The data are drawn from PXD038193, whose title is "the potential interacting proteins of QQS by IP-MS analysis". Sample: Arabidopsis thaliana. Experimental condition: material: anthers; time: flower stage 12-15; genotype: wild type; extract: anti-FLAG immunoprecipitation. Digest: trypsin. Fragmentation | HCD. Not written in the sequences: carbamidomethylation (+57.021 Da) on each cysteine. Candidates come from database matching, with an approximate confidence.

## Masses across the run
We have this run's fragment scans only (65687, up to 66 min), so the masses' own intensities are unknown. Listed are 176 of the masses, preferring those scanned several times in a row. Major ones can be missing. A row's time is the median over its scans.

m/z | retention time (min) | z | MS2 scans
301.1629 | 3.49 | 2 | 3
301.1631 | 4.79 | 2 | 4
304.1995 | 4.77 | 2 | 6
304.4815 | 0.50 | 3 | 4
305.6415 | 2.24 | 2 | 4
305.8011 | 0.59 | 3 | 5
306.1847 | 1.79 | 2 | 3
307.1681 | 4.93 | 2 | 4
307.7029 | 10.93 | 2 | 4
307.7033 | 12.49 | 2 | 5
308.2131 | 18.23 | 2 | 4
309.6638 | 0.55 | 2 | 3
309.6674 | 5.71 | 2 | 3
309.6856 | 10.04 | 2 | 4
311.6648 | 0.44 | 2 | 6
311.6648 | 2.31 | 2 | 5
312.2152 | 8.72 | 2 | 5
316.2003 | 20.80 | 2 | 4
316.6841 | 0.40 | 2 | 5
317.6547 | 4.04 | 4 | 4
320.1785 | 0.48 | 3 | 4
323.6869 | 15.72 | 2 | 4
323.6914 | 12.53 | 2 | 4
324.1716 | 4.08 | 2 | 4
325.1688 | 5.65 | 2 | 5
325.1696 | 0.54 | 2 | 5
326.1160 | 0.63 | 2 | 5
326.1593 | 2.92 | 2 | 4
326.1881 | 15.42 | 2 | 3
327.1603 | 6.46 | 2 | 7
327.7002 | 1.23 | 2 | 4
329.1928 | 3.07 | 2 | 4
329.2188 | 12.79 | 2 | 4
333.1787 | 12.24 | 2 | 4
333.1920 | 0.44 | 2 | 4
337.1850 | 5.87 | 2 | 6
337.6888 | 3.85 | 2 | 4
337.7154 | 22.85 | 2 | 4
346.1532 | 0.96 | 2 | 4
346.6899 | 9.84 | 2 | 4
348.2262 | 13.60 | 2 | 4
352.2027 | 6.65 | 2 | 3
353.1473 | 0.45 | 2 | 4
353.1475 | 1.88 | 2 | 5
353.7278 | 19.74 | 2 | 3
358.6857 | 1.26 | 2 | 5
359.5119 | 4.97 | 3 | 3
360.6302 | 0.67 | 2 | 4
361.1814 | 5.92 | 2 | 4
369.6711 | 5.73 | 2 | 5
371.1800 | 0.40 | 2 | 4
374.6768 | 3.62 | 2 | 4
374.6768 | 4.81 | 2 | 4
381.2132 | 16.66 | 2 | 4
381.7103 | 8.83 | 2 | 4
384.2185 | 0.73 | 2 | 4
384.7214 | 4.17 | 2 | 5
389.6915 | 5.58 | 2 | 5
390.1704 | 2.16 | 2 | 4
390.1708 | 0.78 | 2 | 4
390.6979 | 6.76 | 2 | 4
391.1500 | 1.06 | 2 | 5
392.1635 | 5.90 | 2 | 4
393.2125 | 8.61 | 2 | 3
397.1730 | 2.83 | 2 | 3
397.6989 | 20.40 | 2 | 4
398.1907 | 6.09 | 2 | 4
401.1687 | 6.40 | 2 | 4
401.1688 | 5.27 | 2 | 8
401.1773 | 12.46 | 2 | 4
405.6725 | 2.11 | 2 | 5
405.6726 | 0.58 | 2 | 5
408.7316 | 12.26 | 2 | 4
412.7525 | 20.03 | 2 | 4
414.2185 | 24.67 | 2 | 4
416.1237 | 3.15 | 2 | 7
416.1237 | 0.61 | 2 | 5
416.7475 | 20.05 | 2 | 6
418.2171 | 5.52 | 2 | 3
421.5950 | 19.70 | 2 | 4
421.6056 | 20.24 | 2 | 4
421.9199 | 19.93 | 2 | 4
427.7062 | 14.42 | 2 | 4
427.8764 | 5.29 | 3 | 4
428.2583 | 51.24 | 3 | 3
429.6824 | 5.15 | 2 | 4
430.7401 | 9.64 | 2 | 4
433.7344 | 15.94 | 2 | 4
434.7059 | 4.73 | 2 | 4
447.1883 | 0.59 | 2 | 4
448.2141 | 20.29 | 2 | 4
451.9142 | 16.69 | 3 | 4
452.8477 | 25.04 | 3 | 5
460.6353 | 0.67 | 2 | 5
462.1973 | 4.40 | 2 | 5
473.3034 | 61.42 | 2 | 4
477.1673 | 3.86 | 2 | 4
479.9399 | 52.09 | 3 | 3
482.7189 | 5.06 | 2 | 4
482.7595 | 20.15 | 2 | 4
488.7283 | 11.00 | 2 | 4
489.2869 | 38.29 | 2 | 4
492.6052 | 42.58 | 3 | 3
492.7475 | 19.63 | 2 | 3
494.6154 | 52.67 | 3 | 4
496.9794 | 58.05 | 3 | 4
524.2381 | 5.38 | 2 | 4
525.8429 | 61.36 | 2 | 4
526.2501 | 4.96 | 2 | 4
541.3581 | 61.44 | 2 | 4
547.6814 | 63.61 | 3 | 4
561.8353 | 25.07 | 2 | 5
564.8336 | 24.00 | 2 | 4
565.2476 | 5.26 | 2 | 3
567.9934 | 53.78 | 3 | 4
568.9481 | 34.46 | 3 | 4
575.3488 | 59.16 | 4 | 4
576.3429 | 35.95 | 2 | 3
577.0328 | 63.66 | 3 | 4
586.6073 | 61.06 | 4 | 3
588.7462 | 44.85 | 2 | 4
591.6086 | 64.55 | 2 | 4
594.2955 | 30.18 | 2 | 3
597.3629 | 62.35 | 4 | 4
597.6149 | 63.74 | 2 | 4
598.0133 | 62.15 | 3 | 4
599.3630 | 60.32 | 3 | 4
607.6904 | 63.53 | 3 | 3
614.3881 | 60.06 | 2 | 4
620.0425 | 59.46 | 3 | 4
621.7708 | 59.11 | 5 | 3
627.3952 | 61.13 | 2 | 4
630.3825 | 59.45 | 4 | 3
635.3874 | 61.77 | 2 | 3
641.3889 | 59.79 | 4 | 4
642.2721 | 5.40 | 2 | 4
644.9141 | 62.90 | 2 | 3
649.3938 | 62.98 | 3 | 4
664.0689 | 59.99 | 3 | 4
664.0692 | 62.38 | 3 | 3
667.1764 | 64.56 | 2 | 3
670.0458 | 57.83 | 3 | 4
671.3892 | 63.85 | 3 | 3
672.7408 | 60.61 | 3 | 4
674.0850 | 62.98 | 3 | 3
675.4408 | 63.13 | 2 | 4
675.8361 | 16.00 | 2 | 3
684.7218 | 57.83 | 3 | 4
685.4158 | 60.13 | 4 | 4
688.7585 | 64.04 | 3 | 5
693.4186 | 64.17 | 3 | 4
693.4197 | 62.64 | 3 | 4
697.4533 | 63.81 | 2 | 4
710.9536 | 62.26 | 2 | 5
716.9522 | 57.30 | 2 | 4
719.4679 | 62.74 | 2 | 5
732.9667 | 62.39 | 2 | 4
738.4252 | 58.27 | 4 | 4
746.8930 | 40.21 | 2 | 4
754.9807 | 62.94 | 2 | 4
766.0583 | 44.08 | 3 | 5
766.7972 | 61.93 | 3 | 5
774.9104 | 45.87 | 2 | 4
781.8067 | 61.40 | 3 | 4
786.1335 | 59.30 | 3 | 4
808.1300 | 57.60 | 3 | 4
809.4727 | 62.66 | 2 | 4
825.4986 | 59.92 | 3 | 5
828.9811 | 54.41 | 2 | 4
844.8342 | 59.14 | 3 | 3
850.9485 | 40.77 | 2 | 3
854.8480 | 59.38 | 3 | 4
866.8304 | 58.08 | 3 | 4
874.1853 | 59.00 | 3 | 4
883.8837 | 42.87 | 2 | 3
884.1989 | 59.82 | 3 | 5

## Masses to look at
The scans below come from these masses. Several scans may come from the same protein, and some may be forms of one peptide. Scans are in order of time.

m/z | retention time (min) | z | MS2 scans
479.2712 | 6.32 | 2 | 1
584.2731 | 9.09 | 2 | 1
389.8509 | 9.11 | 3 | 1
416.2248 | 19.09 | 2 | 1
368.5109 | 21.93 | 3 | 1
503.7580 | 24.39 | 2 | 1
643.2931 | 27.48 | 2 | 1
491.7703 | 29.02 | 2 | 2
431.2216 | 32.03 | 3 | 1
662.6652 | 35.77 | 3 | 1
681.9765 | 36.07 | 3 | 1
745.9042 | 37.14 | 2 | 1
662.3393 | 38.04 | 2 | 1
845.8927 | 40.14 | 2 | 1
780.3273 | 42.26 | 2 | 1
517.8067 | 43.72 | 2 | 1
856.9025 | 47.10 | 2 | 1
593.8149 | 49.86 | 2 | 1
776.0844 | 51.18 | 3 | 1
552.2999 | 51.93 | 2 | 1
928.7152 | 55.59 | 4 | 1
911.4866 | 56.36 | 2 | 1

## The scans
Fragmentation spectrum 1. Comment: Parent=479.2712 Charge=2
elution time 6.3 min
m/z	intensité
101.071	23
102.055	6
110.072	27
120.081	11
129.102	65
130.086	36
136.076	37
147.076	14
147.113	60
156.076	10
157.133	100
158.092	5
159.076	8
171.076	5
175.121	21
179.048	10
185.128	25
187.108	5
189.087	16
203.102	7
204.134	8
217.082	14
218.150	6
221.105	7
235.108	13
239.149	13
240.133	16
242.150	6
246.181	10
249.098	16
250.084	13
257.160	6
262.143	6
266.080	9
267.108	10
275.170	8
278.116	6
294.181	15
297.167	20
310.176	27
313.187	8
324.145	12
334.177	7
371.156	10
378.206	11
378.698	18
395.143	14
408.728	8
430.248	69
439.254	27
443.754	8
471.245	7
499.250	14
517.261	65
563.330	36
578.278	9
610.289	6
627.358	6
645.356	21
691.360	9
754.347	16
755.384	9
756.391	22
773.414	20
Matches:
1. AIQKPGTDK: 0.99
Explained peaks: 147.113: y1 +K, 517.261: y5, 645.356: y6 +K, 773.414: y7 +Q, 443.754: y8 2+ +I, 185.128: b2 +AI, 313.187: b3 +Q, 129.102: y1-H2O, 130.086: y1-NH3, 499.250: y5-H2O, 756.391: y7-NH3, 378.206: y7-H2O 2+, 378.698: y7-NH3 2+, 157.133: a2, 371.156: internal-PGTD, 101.071: Imm-Q

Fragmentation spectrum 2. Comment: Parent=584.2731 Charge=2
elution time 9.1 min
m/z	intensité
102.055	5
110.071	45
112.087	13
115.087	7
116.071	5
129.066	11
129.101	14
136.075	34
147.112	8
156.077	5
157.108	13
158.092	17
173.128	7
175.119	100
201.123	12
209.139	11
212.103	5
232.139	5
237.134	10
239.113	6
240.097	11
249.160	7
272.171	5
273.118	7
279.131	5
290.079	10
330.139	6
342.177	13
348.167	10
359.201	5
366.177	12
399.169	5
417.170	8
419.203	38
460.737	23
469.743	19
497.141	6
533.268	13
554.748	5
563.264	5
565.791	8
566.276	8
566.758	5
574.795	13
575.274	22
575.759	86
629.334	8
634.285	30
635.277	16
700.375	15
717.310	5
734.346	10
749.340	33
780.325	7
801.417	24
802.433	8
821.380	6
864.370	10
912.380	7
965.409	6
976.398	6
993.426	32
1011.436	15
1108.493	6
Matches:
1. RFDSEVSGDR: 0.99
Explained peaks: 175.119: y1 +R, 533.268: y5, 749.340: y7 +SE, 864.370: y8 +D, 1011.436: y9 +F, 419.203: b3 +RFD, 635.277: b5 +SE, 734.346: b6 +V, 821.380: b7 +S, 993.426: b9 +GD, 157.108: y1-H2O, 158.092: y1-NH3, 273.118: y2-NH3, 330.139: y3-NH3, 417.170: y4-NH3, 976.398: b9-NH3, 575.759: parent-NH3 2+, 102.055: Imm-E, 112.087: Imm-R-NH3

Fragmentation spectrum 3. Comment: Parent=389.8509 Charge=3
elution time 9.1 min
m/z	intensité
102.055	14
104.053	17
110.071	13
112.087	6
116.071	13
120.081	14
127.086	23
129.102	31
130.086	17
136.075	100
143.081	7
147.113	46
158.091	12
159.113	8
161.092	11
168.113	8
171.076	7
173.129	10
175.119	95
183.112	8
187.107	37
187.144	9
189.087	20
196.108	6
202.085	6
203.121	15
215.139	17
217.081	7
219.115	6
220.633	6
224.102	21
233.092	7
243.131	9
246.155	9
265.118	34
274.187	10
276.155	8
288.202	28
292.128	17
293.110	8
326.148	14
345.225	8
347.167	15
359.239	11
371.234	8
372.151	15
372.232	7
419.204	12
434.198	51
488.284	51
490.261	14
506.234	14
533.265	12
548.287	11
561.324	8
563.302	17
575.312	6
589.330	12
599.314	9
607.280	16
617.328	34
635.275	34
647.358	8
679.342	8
Same neutral mass as scan 2, at another charge and at about the same time. Shared peaks include that scan's b3, b5, y1 and y5.
Matches:
1. RFDSEVSGDR: 0.99
Explained peaks: 175.119: y1 +R, 347.167: y3 +GD, 434.198: y4 +S, 533.265: y5 +V, 419.204: b3 +RFD, 506.234: b4 +S, 635.275: b5 +E, 158.091: y1-NH3, 607.280: a5, 102.055: Imm-E, 112.087: Imm-R-NH3, 120.081: Imm-F

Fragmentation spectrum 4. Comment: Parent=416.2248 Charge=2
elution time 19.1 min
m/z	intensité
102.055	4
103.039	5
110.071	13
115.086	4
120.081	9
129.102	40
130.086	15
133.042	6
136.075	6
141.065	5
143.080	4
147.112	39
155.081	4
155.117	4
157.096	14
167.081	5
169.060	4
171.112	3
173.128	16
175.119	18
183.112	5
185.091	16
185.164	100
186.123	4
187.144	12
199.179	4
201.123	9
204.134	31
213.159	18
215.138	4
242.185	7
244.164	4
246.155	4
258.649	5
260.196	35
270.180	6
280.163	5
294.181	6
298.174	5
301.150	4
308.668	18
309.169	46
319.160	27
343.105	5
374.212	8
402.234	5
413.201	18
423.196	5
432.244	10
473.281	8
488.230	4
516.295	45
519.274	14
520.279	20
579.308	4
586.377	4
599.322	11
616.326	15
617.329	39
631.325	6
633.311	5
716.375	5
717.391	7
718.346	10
Matches:
1. LSDPMIR: 0.99
Explained peaks: 175.119: y1 +R, 516.295: y4 +PMI, 258.649: y4 2+, 631.325: y5 +D, 718.346: y6 +S, 201.123: b2 +LS, 413.201: b4 +DP, 183.112: b2-H2O, 173.128: a2

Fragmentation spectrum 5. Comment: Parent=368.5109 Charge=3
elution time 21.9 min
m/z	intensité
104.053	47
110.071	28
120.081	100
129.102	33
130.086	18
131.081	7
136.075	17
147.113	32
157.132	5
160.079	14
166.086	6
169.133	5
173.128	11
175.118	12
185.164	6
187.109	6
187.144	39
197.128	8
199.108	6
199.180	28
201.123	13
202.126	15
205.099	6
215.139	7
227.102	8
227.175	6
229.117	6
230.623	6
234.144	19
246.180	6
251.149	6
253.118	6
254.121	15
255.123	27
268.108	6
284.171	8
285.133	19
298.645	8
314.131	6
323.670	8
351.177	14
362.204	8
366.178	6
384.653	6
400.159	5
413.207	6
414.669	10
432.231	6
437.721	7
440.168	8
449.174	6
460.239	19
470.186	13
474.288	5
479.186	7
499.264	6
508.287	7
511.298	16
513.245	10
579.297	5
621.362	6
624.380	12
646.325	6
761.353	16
Matches:
1. MFHLDPESK: 0.95
Explained peaks: 147.113: y1 +K, 234.144: y2 +S, 460.239: y4 +PE, 230.623: y4 2+, 413.207: y7 2+ +HLD, 129.102: y1-H2O, 130.086: y1-NH3, 366.178: internal-HLD, 513.245: internal-FHLD, 104.053: Imm-M, 110.071: Imm-H, 120.081: Imm-F

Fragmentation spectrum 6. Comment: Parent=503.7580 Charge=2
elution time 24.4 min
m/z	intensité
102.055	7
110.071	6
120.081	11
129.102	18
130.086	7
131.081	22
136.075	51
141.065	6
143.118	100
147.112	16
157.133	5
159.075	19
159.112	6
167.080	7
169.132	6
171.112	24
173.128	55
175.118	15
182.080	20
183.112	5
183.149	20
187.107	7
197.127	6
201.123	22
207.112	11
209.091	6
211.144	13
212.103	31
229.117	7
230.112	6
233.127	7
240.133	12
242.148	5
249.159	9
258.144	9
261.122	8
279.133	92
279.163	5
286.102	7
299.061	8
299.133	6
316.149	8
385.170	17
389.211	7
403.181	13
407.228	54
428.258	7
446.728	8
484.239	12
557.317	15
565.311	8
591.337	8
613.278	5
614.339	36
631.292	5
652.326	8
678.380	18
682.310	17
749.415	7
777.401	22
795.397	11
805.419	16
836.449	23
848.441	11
Matches:
1. ASAYGPVWR: 0.99
Explained peaks: 175.118: y1 +R, 557.317: y4 +PVW, 279.163: y4 2+, 614.339: y5 +G, 777.401: y6 +Y, 848.441: y7 +A, 159.075: b2 +AS, 230.112: b3 +A, 141.065: b2-H2O, 212.103: b3-H2O, 131.081: a2, 136.075: Imm-Y

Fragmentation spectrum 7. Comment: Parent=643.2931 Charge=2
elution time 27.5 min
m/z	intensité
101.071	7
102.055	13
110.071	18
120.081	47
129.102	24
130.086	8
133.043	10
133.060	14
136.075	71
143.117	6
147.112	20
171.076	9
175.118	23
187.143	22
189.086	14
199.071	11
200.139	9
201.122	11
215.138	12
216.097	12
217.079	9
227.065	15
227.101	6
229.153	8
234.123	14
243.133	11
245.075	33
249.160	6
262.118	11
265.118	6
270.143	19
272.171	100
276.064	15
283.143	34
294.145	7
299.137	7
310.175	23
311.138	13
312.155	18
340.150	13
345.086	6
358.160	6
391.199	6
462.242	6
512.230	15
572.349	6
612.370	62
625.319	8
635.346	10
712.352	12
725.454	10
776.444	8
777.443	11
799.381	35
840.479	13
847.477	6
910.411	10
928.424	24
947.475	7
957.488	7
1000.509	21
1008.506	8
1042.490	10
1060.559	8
Matches:
1. EDIESSLSDYK: 0.99
Explained peaks: 147.112: y1 +K, 310.175: y2 +Y, 512.230: y4 +SD, 625.319: y5 +L, 712.352: y6 +S, 799.381: y7 +S, 928.424: y8 +E, 245.075: b2 +ED, 358.160: b3 +I, 129.102: y1-H2O, 130.086: y1-NH3, 910.411: y8-H2O, 227.065: b2-H2O, 340.150: b3-H2O, 102.055: a1, 217.079: a2, 136.075: Imm-Y

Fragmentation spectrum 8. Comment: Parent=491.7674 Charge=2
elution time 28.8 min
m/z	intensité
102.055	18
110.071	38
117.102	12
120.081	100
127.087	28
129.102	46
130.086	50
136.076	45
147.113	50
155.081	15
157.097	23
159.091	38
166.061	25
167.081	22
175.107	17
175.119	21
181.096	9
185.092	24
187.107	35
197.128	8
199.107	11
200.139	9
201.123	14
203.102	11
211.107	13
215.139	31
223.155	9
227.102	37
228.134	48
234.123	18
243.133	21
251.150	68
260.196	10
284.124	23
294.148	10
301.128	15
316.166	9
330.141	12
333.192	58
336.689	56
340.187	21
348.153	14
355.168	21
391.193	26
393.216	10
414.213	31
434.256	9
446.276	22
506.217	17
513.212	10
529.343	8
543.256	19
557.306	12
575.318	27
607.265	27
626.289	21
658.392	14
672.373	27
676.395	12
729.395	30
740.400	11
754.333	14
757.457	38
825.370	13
Matches:
1. LEFTVVM(+15.99)K: 0.85
2. IEFTVVM(+15.99)K: 0.10
The sequence fits with Ile and with Leu.
Explained peaks under the best match: 147.113: y1 +K, 294.148: y2 +M(+15.99), 393.216: y3 +V, 740.400: y6 +FTV, 243.133: b2 +LE, 129.102: y1-H2O, 130.086: y1-NH3, 575.318: y5-H2O, 215.139: a2, 102.055: Imm-E, 120.081: Imm-F
Likely also present: IHYETTGPEIWK/3 at m/z 491.92, with 251.150: b2, 333.192: y2, 414.213: b3, 446.276: y3, 543.256: b4, 672.373: y5, 729.395: y6

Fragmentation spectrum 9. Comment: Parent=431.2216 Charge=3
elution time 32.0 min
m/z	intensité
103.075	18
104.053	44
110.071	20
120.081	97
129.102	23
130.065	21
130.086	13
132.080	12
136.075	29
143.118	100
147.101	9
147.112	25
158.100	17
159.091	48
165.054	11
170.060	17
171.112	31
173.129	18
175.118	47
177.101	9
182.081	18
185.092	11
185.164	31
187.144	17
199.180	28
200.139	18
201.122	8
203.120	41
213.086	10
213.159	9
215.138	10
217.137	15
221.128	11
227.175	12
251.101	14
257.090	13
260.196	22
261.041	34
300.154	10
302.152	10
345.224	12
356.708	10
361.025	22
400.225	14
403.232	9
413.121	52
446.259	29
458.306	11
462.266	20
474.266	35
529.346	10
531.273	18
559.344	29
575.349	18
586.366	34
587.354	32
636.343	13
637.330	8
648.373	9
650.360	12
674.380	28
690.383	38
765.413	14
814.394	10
Matches:
1. MVFDSHLSSLR: 0.99
Explained peaks: 175.118: y1 +R, 462.266: y4 +SSL, 575.349: y5 +L, 356.708: y6 2+ +H, 400.225: y7 2+ +S, 531.273: y9 2+ +FD, 203.120: a2, 104.053: Imm-M, 110.071: Imm-H, 120.081: Imm-F

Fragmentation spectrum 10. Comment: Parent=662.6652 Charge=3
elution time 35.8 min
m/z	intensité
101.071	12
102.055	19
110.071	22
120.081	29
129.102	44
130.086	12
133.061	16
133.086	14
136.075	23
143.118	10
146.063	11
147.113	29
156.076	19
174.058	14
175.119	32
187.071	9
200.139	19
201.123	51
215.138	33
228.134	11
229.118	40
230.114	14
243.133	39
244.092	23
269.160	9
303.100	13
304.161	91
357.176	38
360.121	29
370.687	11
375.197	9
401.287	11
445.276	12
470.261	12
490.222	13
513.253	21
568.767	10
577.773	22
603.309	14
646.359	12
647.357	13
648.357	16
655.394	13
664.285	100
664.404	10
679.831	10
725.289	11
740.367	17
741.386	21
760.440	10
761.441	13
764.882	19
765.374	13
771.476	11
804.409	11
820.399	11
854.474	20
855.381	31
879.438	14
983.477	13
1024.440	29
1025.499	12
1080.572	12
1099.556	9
Matches:
1. VETQGICVGHTLMDQGLK: 0.90
Explained peaks: 147.113: y1 +K, 445.276: y4 +QGL, 1099.556: y10, 679.831: y12 2+ +CV, 764.882: y14 2+ +GI, 879.438: y16 2+ +TQ, 229.118: b2 +VE, 129.102: y1-H2O, 130.086: y1-NH3, 1025.499: y9-NH3, 513.253: y9-NH3 2+, 820.399: y15-NH3 2+, 855.381: b16-NH3 2+, 201.123: a2, 101.071: Imm-Q, 102.055: Imm-E, 110.071: Imm-H

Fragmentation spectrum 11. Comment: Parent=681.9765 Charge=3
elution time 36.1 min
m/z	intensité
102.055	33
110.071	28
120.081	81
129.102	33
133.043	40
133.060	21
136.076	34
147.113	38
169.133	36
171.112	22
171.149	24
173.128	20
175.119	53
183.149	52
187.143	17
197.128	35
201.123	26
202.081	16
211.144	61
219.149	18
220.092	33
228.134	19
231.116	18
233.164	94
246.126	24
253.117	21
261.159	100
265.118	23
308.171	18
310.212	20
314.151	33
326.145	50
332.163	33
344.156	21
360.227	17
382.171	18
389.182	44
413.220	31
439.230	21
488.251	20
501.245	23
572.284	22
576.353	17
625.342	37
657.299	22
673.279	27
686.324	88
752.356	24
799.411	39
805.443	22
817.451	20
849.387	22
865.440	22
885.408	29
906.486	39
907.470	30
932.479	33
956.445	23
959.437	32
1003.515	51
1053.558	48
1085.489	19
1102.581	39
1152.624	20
Matches:
1. VAHYGELDAECINAYYR: 0.99
Explained peaks: 175.119: y1 +R, 501.245: y3 +YY, 572.284: y4 +A, 686.324: y5 +N, 799.411: y6 +I, 959.437: y7 +C, 171.112: b2 +VA, 308.171: b3 +H, 657.299: b6 +YGE, 885.408: b8 +LD, 956.445: b9 +A, 1085.489: b10 +E, 102.055: Imm-E, 110.071: Imm-H, 133.043: Imm-C(cam), 136.076: Imm-Y

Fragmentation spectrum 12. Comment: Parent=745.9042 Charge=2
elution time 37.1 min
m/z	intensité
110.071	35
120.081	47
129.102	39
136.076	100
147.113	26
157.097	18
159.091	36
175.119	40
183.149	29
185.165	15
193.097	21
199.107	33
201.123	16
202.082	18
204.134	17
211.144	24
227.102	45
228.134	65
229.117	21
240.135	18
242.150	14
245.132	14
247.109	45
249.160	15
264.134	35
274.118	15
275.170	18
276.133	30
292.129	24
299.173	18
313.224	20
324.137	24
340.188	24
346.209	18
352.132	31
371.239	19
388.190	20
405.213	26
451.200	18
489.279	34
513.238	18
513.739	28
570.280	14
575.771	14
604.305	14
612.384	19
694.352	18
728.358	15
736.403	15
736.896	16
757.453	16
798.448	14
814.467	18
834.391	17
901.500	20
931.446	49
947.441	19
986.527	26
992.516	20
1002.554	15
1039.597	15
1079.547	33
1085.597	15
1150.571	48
Matches:
1. VGAIASGQIAEYVGR: 0.90
Explained peaks: 175.119: y1 +R, 694.352: y6, 992.516: y9 +GQI, 1079.547: y10 +S, 157.097: b2 +VG, 228.134: b3 +A, 129.102: a2, 736.896: parent-H2O 2+, 242.150: internal-GAI, 299.173: internal-GQI, 136.076: Imm-Y
Likely also present: QYLVENVNALAAGK/2 at m/z 745.40, with 147.113: y1, 204.134: y2, 275.170: y3, 292.129: b2, 346.209: y4, 405.213: b3, 986.527: y10, 1085.597: y11

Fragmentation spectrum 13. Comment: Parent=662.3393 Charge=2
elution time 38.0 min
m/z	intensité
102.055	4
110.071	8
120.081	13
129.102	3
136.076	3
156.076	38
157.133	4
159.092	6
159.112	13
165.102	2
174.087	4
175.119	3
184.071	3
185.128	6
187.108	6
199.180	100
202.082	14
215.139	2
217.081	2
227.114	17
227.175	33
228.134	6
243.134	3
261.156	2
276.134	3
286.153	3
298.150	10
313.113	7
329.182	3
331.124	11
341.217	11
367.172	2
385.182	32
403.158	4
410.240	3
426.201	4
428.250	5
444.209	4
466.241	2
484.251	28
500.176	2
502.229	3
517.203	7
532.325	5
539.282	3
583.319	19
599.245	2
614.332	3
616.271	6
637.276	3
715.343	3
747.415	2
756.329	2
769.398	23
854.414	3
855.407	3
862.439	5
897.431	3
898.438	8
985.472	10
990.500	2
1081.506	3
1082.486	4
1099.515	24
Matches:
1. IALEFISSSDNK: 0.90
Explained peaks: 261.156: y2 +NK, 637.276: y6, 897.431: y8 +FI, 185.128: b2 +IA, 129.102: y1-H2O, 367.172: y7-NH3 2+, 157.133: a2, 102.055: Imm-E, 120.081: Imm-F

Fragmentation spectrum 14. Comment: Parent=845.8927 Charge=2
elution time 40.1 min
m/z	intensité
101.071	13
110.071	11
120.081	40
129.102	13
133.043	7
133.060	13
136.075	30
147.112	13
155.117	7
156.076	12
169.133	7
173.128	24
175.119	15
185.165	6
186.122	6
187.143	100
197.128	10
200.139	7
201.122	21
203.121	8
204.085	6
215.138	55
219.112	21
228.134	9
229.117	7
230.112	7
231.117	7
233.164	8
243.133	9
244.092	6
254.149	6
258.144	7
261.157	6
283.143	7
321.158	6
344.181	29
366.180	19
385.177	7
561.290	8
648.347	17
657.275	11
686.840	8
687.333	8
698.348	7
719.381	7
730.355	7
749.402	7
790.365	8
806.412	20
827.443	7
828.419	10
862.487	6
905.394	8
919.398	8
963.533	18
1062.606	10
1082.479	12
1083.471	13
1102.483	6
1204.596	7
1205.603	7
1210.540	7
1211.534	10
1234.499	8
Matches:
1. TIELDDVTFHQCVN: 0.99
Explained peaks: 133.060: y1 +N, 657.275: y5, 905.394: y7 +TF, 215.138: b2 +TI, 344.181: b3 +E, 197.128: b2-H2O, 187.143: a2, 101.071: Imm-Q, 110.071: Imm-H, 120.081: Imm-F, 133.043: Imm-C(cam)

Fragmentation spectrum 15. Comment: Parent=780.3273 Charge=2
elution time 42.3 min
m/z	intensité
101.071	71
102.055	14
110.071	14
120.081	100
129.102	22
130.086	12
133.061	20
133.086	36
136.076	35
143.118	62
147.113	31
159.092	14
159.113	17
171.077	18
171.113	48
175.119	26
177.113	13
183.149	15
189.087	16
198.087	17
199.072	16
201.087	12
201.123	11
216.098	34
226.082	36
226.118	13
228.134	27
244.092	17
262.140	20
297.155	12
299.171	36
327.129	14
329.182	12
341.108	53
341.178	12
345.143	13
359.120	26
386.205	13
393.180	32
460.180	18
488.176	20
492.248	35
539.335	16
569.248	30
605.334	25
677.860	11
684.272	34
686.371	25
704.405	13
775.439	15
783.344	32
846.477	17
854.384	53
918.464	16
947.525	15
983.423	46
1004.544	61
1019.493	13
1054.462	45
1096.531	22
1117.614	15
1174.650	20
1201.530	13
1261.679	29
Matches:
1. ENDFAEAVDCFSR: 0.99
Explained peaks: 175.119: y1 +R, 569.248: y4 +CFS, 684.272: y5 +D, 783.344: y6 +V, 854.384: y7 +A, 983.423: y8 +E, 1054.462: y9 +A, 1201.530: y10 +F, 244.092: b2 +EN, 359.120: b3 +D, 226.082: b2-H2O, 341.108: b3-H2O, 488.176: b4-H2O, 102.055: a1, 216.098: a2, 120.081: Imm-F
Likely also present: AVQSGLGTAAVIVMDK/2 at m/z 780.43, with 147.113: y1, 171.113: b2, 262.140: y2, 299.171: b3, 386.205: b4, 393.180: y3, 492.248: y4, 605.334: y5, 704.405: y6, 775.439: y7, 846.477: y8, 947.525: y9, 1004.544: y10, 1174.650: y12, 1261.679: y13

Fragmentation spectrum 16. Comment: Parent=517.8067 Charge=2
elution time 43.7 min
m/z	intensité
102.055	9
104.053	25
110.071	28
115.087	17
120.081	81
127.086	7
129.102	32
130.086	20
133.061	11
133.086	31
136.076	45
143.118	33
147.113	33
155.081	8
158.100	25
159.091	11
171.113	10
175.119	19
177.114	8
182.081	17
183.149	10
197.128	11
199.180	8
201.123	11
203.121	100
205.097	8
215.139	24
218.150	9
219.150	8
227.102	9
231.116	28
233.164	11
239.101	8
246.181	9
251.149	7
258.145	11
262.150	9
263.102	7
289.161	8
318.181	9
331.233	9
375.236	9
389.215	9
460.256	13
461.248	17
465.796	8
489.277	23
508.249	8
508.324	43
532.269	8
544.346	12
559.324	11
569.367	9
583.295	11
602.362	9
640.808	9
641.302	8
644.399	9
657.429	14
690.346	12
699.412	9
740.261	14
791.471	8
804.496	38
Matches:
1. MVFLQAVVK: 0.99
Explained peaks: 147.113: y1 +K, 246.181: y2 +V, 544.346: y5 +QAV, 657.429: y6 +L, 804.496: y7 +F, 231.116: b2 +MV, 129.102: y1-H2O, 130.086: y1-NH3, 203.121: a2, 389.215: internal-FLQ, 460.256: internal-FLQA, 104.053: Imm-M, 120.081: Imm-F

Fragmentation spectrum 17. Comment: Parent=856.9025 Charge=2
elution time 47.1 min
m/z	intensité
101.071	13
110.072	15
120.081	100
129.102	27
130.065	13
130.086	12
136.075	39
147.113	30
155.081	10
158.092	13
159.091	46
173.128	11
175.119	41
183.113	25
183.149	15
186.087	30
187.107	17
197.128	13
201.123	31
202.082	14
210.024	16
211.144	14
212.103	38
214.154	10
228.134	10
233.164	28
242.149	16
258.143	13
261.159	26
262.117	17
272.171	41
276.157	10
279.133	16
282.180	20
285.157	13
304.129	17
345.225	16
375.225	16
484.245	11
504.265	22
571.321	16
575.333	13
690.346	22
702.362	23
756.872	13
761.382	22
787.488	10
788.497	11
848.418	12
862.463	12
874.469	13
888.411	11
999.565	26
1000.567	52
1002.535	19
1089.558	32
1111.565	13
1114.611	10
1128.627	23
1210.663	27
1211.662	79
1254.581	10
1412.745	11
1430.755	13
Matches:
1. SSFNGMSQLAWEVEK: 0.99
Explained peaks: 147.113: y1 +K, 276.157: y2 +E, 375.225: y3 +V, 504.265: y4 +E, 690.346: y5 +W, 761.382: y6 +A, 874.469: y7 +L, 1002.535: y8 +Q, 1089.558: y9 +S, 129.102: y1-H2O, 130.086: y1-NH3, 258.143: y2-H2O, 304.129: b3-H2O, 101.071: Imm-Q, 120.081: Imm-F, 159.091: Imm-W
Likely also present: ISVSNPNPDIVMVGIR/2 at m/z 855.97, with 175.119: y1, 201.123: b2, 345.225: y3, 575.333: y5, 787.488: y7, 999.565: y9, 1210.663: y11

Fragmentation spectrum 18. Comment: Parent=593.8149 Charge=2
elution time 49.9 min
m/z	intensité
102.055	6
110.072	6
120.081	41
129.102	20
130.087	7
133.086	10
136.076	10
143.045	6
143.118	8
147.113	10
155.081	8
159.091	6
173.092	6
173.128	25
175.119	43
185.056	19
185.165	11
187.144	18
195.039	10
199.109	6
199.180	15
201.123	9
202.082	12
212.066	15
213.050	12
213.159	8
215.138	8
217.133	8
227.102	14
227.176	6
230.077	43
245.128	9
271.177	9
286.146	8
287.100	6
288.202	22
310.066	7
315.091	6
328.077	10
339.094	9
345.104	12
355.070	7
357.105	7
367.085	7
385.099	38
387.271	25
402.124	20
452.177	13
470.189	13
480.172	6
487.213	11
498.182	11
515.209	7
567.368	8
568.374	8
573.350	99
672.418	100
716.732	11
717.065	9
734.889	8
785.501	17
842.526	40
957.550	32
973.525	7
Matches:
1. DNDGLVWVLR: 0.99
Explained peaks: 175.119: y1 +R, 288.202: y2 +L, 387.271: y3 +V, 573.350: y4 +W, 672.418: y5 +V, 785.501: y6 +L, 842.526: y7 +G, 957.550: y8 +D, 230.077: b2 +DN, 345.104: b3 +D, 402.124: b4 +G, 515.209: b5 +L, 271.177: y2-NH3, 212.066: b2-H2O, 213.050: b2-NH3, 328.077: b3-NH3, 385.099: b4-NH3, 498.182: b5-NH3, 202.082: a2, 487.213: a5, 185.165: internal-LV-CO, 213.159: internal-LV, 287.100: internal-NDG, 159.091: Imm-W

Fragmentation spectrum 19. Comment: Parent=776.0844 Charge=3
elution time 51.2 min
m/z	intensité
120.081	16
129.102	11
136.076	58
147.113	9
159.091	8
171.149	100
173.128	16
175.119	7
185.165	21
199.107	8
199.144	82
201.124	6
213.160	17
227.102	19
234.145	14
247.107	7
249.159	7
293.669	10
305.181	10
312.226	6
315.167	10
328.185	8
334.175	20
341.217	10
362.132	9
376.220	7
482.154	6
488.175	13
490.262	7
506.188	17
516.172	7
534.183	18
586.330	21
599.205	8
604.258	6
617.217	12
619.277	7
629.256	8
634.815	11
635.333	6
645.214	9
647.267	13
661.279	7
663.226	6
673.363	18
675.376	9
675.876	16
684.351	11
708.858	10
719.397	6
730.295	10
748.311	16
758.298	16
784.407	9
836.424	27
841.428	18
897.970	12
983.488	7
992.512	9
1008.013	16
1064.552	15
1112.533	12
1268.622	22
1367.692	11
Matches:
1. VVLGYLNSLVGVEHDQLNAASK: 0.99
Explained peaks: 147.113: y1 +K, 234.145: y2 +S, 305.181: y3 +A, 376.220: y4 +A, 490.262: y5 +N, 983.488: y9, 1112.533: y10 +E, 1268.622: y12 +GV, 634.815: y12 2+, 1367.692: y13 +V, 684.351: y13 2+, 784.407: y15 2+ +SL, 841.428: y16 2+ +N, 897.970: y17 2+ +L, 1008.013: y19 2+ +GY, 1064.552: y20 2+ +L, 199.144: b2 +VV, 312.226: b3 +L, 129.102: y1-H2O, 171.149: a2, 173.128: internal-SL-CO, 185.165: internal-VL-CO, 201.124: internal-SL, 213.160: internal-VL, 315.167: internal-LNS, 334.175: internal-LGY, 136.076: Imm-Y

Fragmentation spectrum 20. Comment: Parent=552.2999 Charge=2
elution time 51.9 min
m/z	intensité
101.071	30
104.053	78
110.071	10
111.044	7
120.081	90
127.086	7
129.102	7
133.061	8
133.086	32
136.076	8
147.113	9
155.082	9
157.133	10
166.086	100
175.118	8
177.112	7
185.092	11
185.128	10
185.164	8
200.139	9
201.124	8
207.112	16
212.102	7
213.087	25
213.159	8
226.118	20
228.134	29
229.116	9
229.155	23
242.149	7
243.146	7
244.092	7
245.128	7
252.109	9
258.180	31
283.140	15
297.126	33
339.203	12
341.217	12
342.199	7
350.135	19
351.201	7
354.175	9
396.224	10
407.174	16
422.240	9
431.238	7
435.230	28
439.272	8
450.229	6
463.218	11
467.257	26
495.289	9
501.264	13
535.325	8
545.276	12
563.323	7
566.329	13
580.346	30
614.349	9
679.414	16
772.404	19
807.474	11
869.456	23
Matches:
1. LAGPQLVQMF: 0.99
Explained peaks: 166.086: y1 +F, 297.126: y2 +M, 185.128: b2 +LA, 242.149: b3 +G, 339.203: b4 +P, 467.257: b5 +Q, 580.346: b6 +L, 679.414: b7 +V, 807.474: b8 +Q, 407.174: y3-H2O, 563.323: b6-NH3, 157.133: a2, 127.086: internal-GP-CO, 155.082: internal-GP, 185.164: internal-LV-CO, 200.139: internal-VQ-CO, 213.159: internal-LV, 226.118: internal-PQ, 228.134: internal-VQ, 283.140: internal-GPQ, 341.217: internal-QLV, 354.175: internal-AGPQ, 396.224: internal-GPQL, 566.329: internal-PQLVQ, 101.071: Imm-Q, 104.053: Imm-M, 120.081: Imm-F

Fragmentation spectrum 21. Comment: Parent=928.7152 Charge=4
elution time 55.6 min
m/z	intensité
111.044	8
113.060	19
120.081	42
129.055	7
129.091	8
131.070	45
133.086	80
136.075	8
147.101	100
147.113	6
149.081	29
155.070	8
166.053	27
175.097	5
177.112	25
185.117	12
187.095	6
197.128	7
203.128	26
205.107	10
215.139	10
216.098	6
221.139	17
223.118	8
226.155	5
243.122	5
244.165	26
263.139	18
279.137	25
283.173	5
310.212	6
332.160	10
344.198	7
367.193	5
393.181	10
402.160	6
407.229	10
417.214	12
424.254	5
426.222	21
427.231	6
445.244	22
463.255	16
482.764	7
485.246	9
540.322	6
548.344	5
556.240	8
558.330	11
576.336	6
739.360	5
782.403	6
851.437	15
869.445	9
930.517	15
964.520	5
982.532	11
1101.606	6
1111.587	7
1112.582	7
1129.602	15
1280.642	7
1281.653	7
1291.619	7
Matches: no reliable match

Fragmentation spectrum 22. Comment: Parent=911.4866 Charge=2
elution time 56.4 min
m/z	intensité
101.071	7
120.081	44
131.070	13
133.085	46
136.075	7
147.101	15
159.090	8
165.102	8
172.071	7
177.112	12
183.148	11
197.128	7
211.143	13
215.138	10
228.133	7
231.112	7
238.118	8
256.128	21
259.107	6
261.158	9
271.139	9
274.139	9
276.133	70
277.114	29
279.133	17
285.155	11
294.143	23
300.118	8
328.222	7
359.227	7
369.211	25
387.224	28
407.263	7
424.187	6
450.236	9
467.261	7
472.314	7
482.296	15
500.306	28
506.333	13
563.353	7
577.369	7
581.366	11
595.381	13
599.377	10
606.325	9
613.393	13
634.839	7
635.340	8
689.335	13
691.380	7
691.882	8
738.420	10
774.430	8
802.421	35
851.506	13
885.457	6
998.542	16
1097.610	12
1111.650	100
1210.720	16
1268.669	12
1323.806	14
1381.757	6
Matches:
1. LPPGPPGWPVVGNLFQF: 0.90
Explained peaks: 294.143: y2 +QF, 211.143: b2 +LP, 802.421: b8, 998.542: b10 +PV, 1097.610: b11 +V, 1268.669: b13 +GN, 1381.757: b14 +L, 276.133: y2-H2O, 277.114: y2-NH3, 424.187: y3-NH3, 183.148: a2, 774.430: a8, 271.139: internal-VGN, 285.155: internal-GNL, 467.261: internal-PVVGN, 101.071: Imm-Q, 120.081: Imm-F, 159.090: Imm-W

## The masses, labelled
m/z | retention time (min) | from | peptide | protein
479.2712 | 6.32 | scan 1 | AIQKPGTDK | CYP77A6 (A0A384LHU4)
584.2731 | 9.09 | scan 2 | RFDSEVSGDR | RPT5A (or a close relative)
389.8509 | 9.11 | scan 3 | RFDSEVSGDR | RPT5A (or a close relative)
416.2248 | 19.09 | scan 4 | LSDPMIR | EMB1467
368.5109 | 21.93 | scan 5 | MFHLDPESK | PDIL1-4
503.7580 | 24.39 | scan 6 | ASAYGPVWR | CYP77A6 (A0A384LHU4)
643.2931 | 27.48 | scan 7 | EDIESSLSDYK | Tetratricopeptide SHNi-TPR domain-containing protein (A0A654FW96)
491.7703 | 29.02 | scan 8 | LEFTVVM(+15.99)K | CYP77A6 (A0A384LHU4) (or a close relative)
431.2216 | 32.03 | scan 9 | MVFDSHLSSLR | VPS52
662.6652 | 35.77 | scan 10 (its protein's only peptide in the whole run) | VETQGICVGHTLMDQGLK | URH1 (rests on one peptide)
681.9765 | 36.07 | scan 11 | VAHYGELDAECINAYYR | Tetratricopeptide SHNi-TPR domain-containing protein (A0A654FW96)
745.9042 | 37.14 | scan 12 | VGAIASGQIAEYVGR | At1g19450
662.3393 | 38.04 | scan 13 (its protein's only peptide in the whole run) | IALEFISSSDNK | ditrans,polycis-polyprenyl diphosphate synthase [(2E,6E)-farnesyldiphosphate specific] (A0A654E938) (rests on one peptide)
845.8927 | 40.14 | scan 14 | TIELDDVTFHQCVN | AP2M
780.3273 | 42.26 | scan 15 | ENDFAEAVDCFSR | Tetratricopeptide SHNi-TPR domain-containing protein (A0A654FW96)
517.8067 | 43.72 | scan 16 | MVFLQAVVK | CYP77A6 (A0A384LHU4)
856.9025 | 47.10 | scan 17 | SSFNGMSQLAWEVEK | GLUTRBP
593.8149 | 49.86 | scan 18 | DNDGLVWVLR | CYP77A6 (A0A384LHU4)
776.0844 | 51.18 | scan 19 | VVLGYLNSLVGVEHDQLNAASK | PDIL1-4
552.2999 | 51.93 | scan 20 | LAGPQLVQMF | RPT5A (or a close relative)
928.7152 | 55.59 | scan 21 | unlabelled | -
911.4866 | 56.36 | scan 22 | LPPGPPGWPVVGNLFQF | CYP77A6 (A0A384LHU4)

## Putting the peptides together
- Scans 1, 6, 8, 16, 18 and 22: 6 peptides of CYP77A6 (AXX17_At3g10390, A0A384LHU4). These scans cover residues 43-59, 132-140, 180-189, 270-278, 363-371 and 495-502 of its 513 residues. 1 of the peptides could also come from a close relative.
- Scans 2, 3 and 20: 2 peptides of 26S proteasome regulatory subunit 6A homolog A (RPT5A, Q9SEI2). These scans cover residues 236-245 and 280-289 of its 424 residues. Each could also come from a close relative.
- Scans 5 and 19: 2 peptides of Protein disulfide isomerase-like 1-4 (PDIL1-4, Q9FF55). These scans cover residues 230-251 and 269-277 of its 597 residues.
- Scans 7, 11 and 15: 3 peptides of Tetratricopeptide SHNi-TPR domain-containing protein (At4g37210, A0A654FW96). These scans cover residues 93-105, 111-127 and 254-264 of its 492 residues.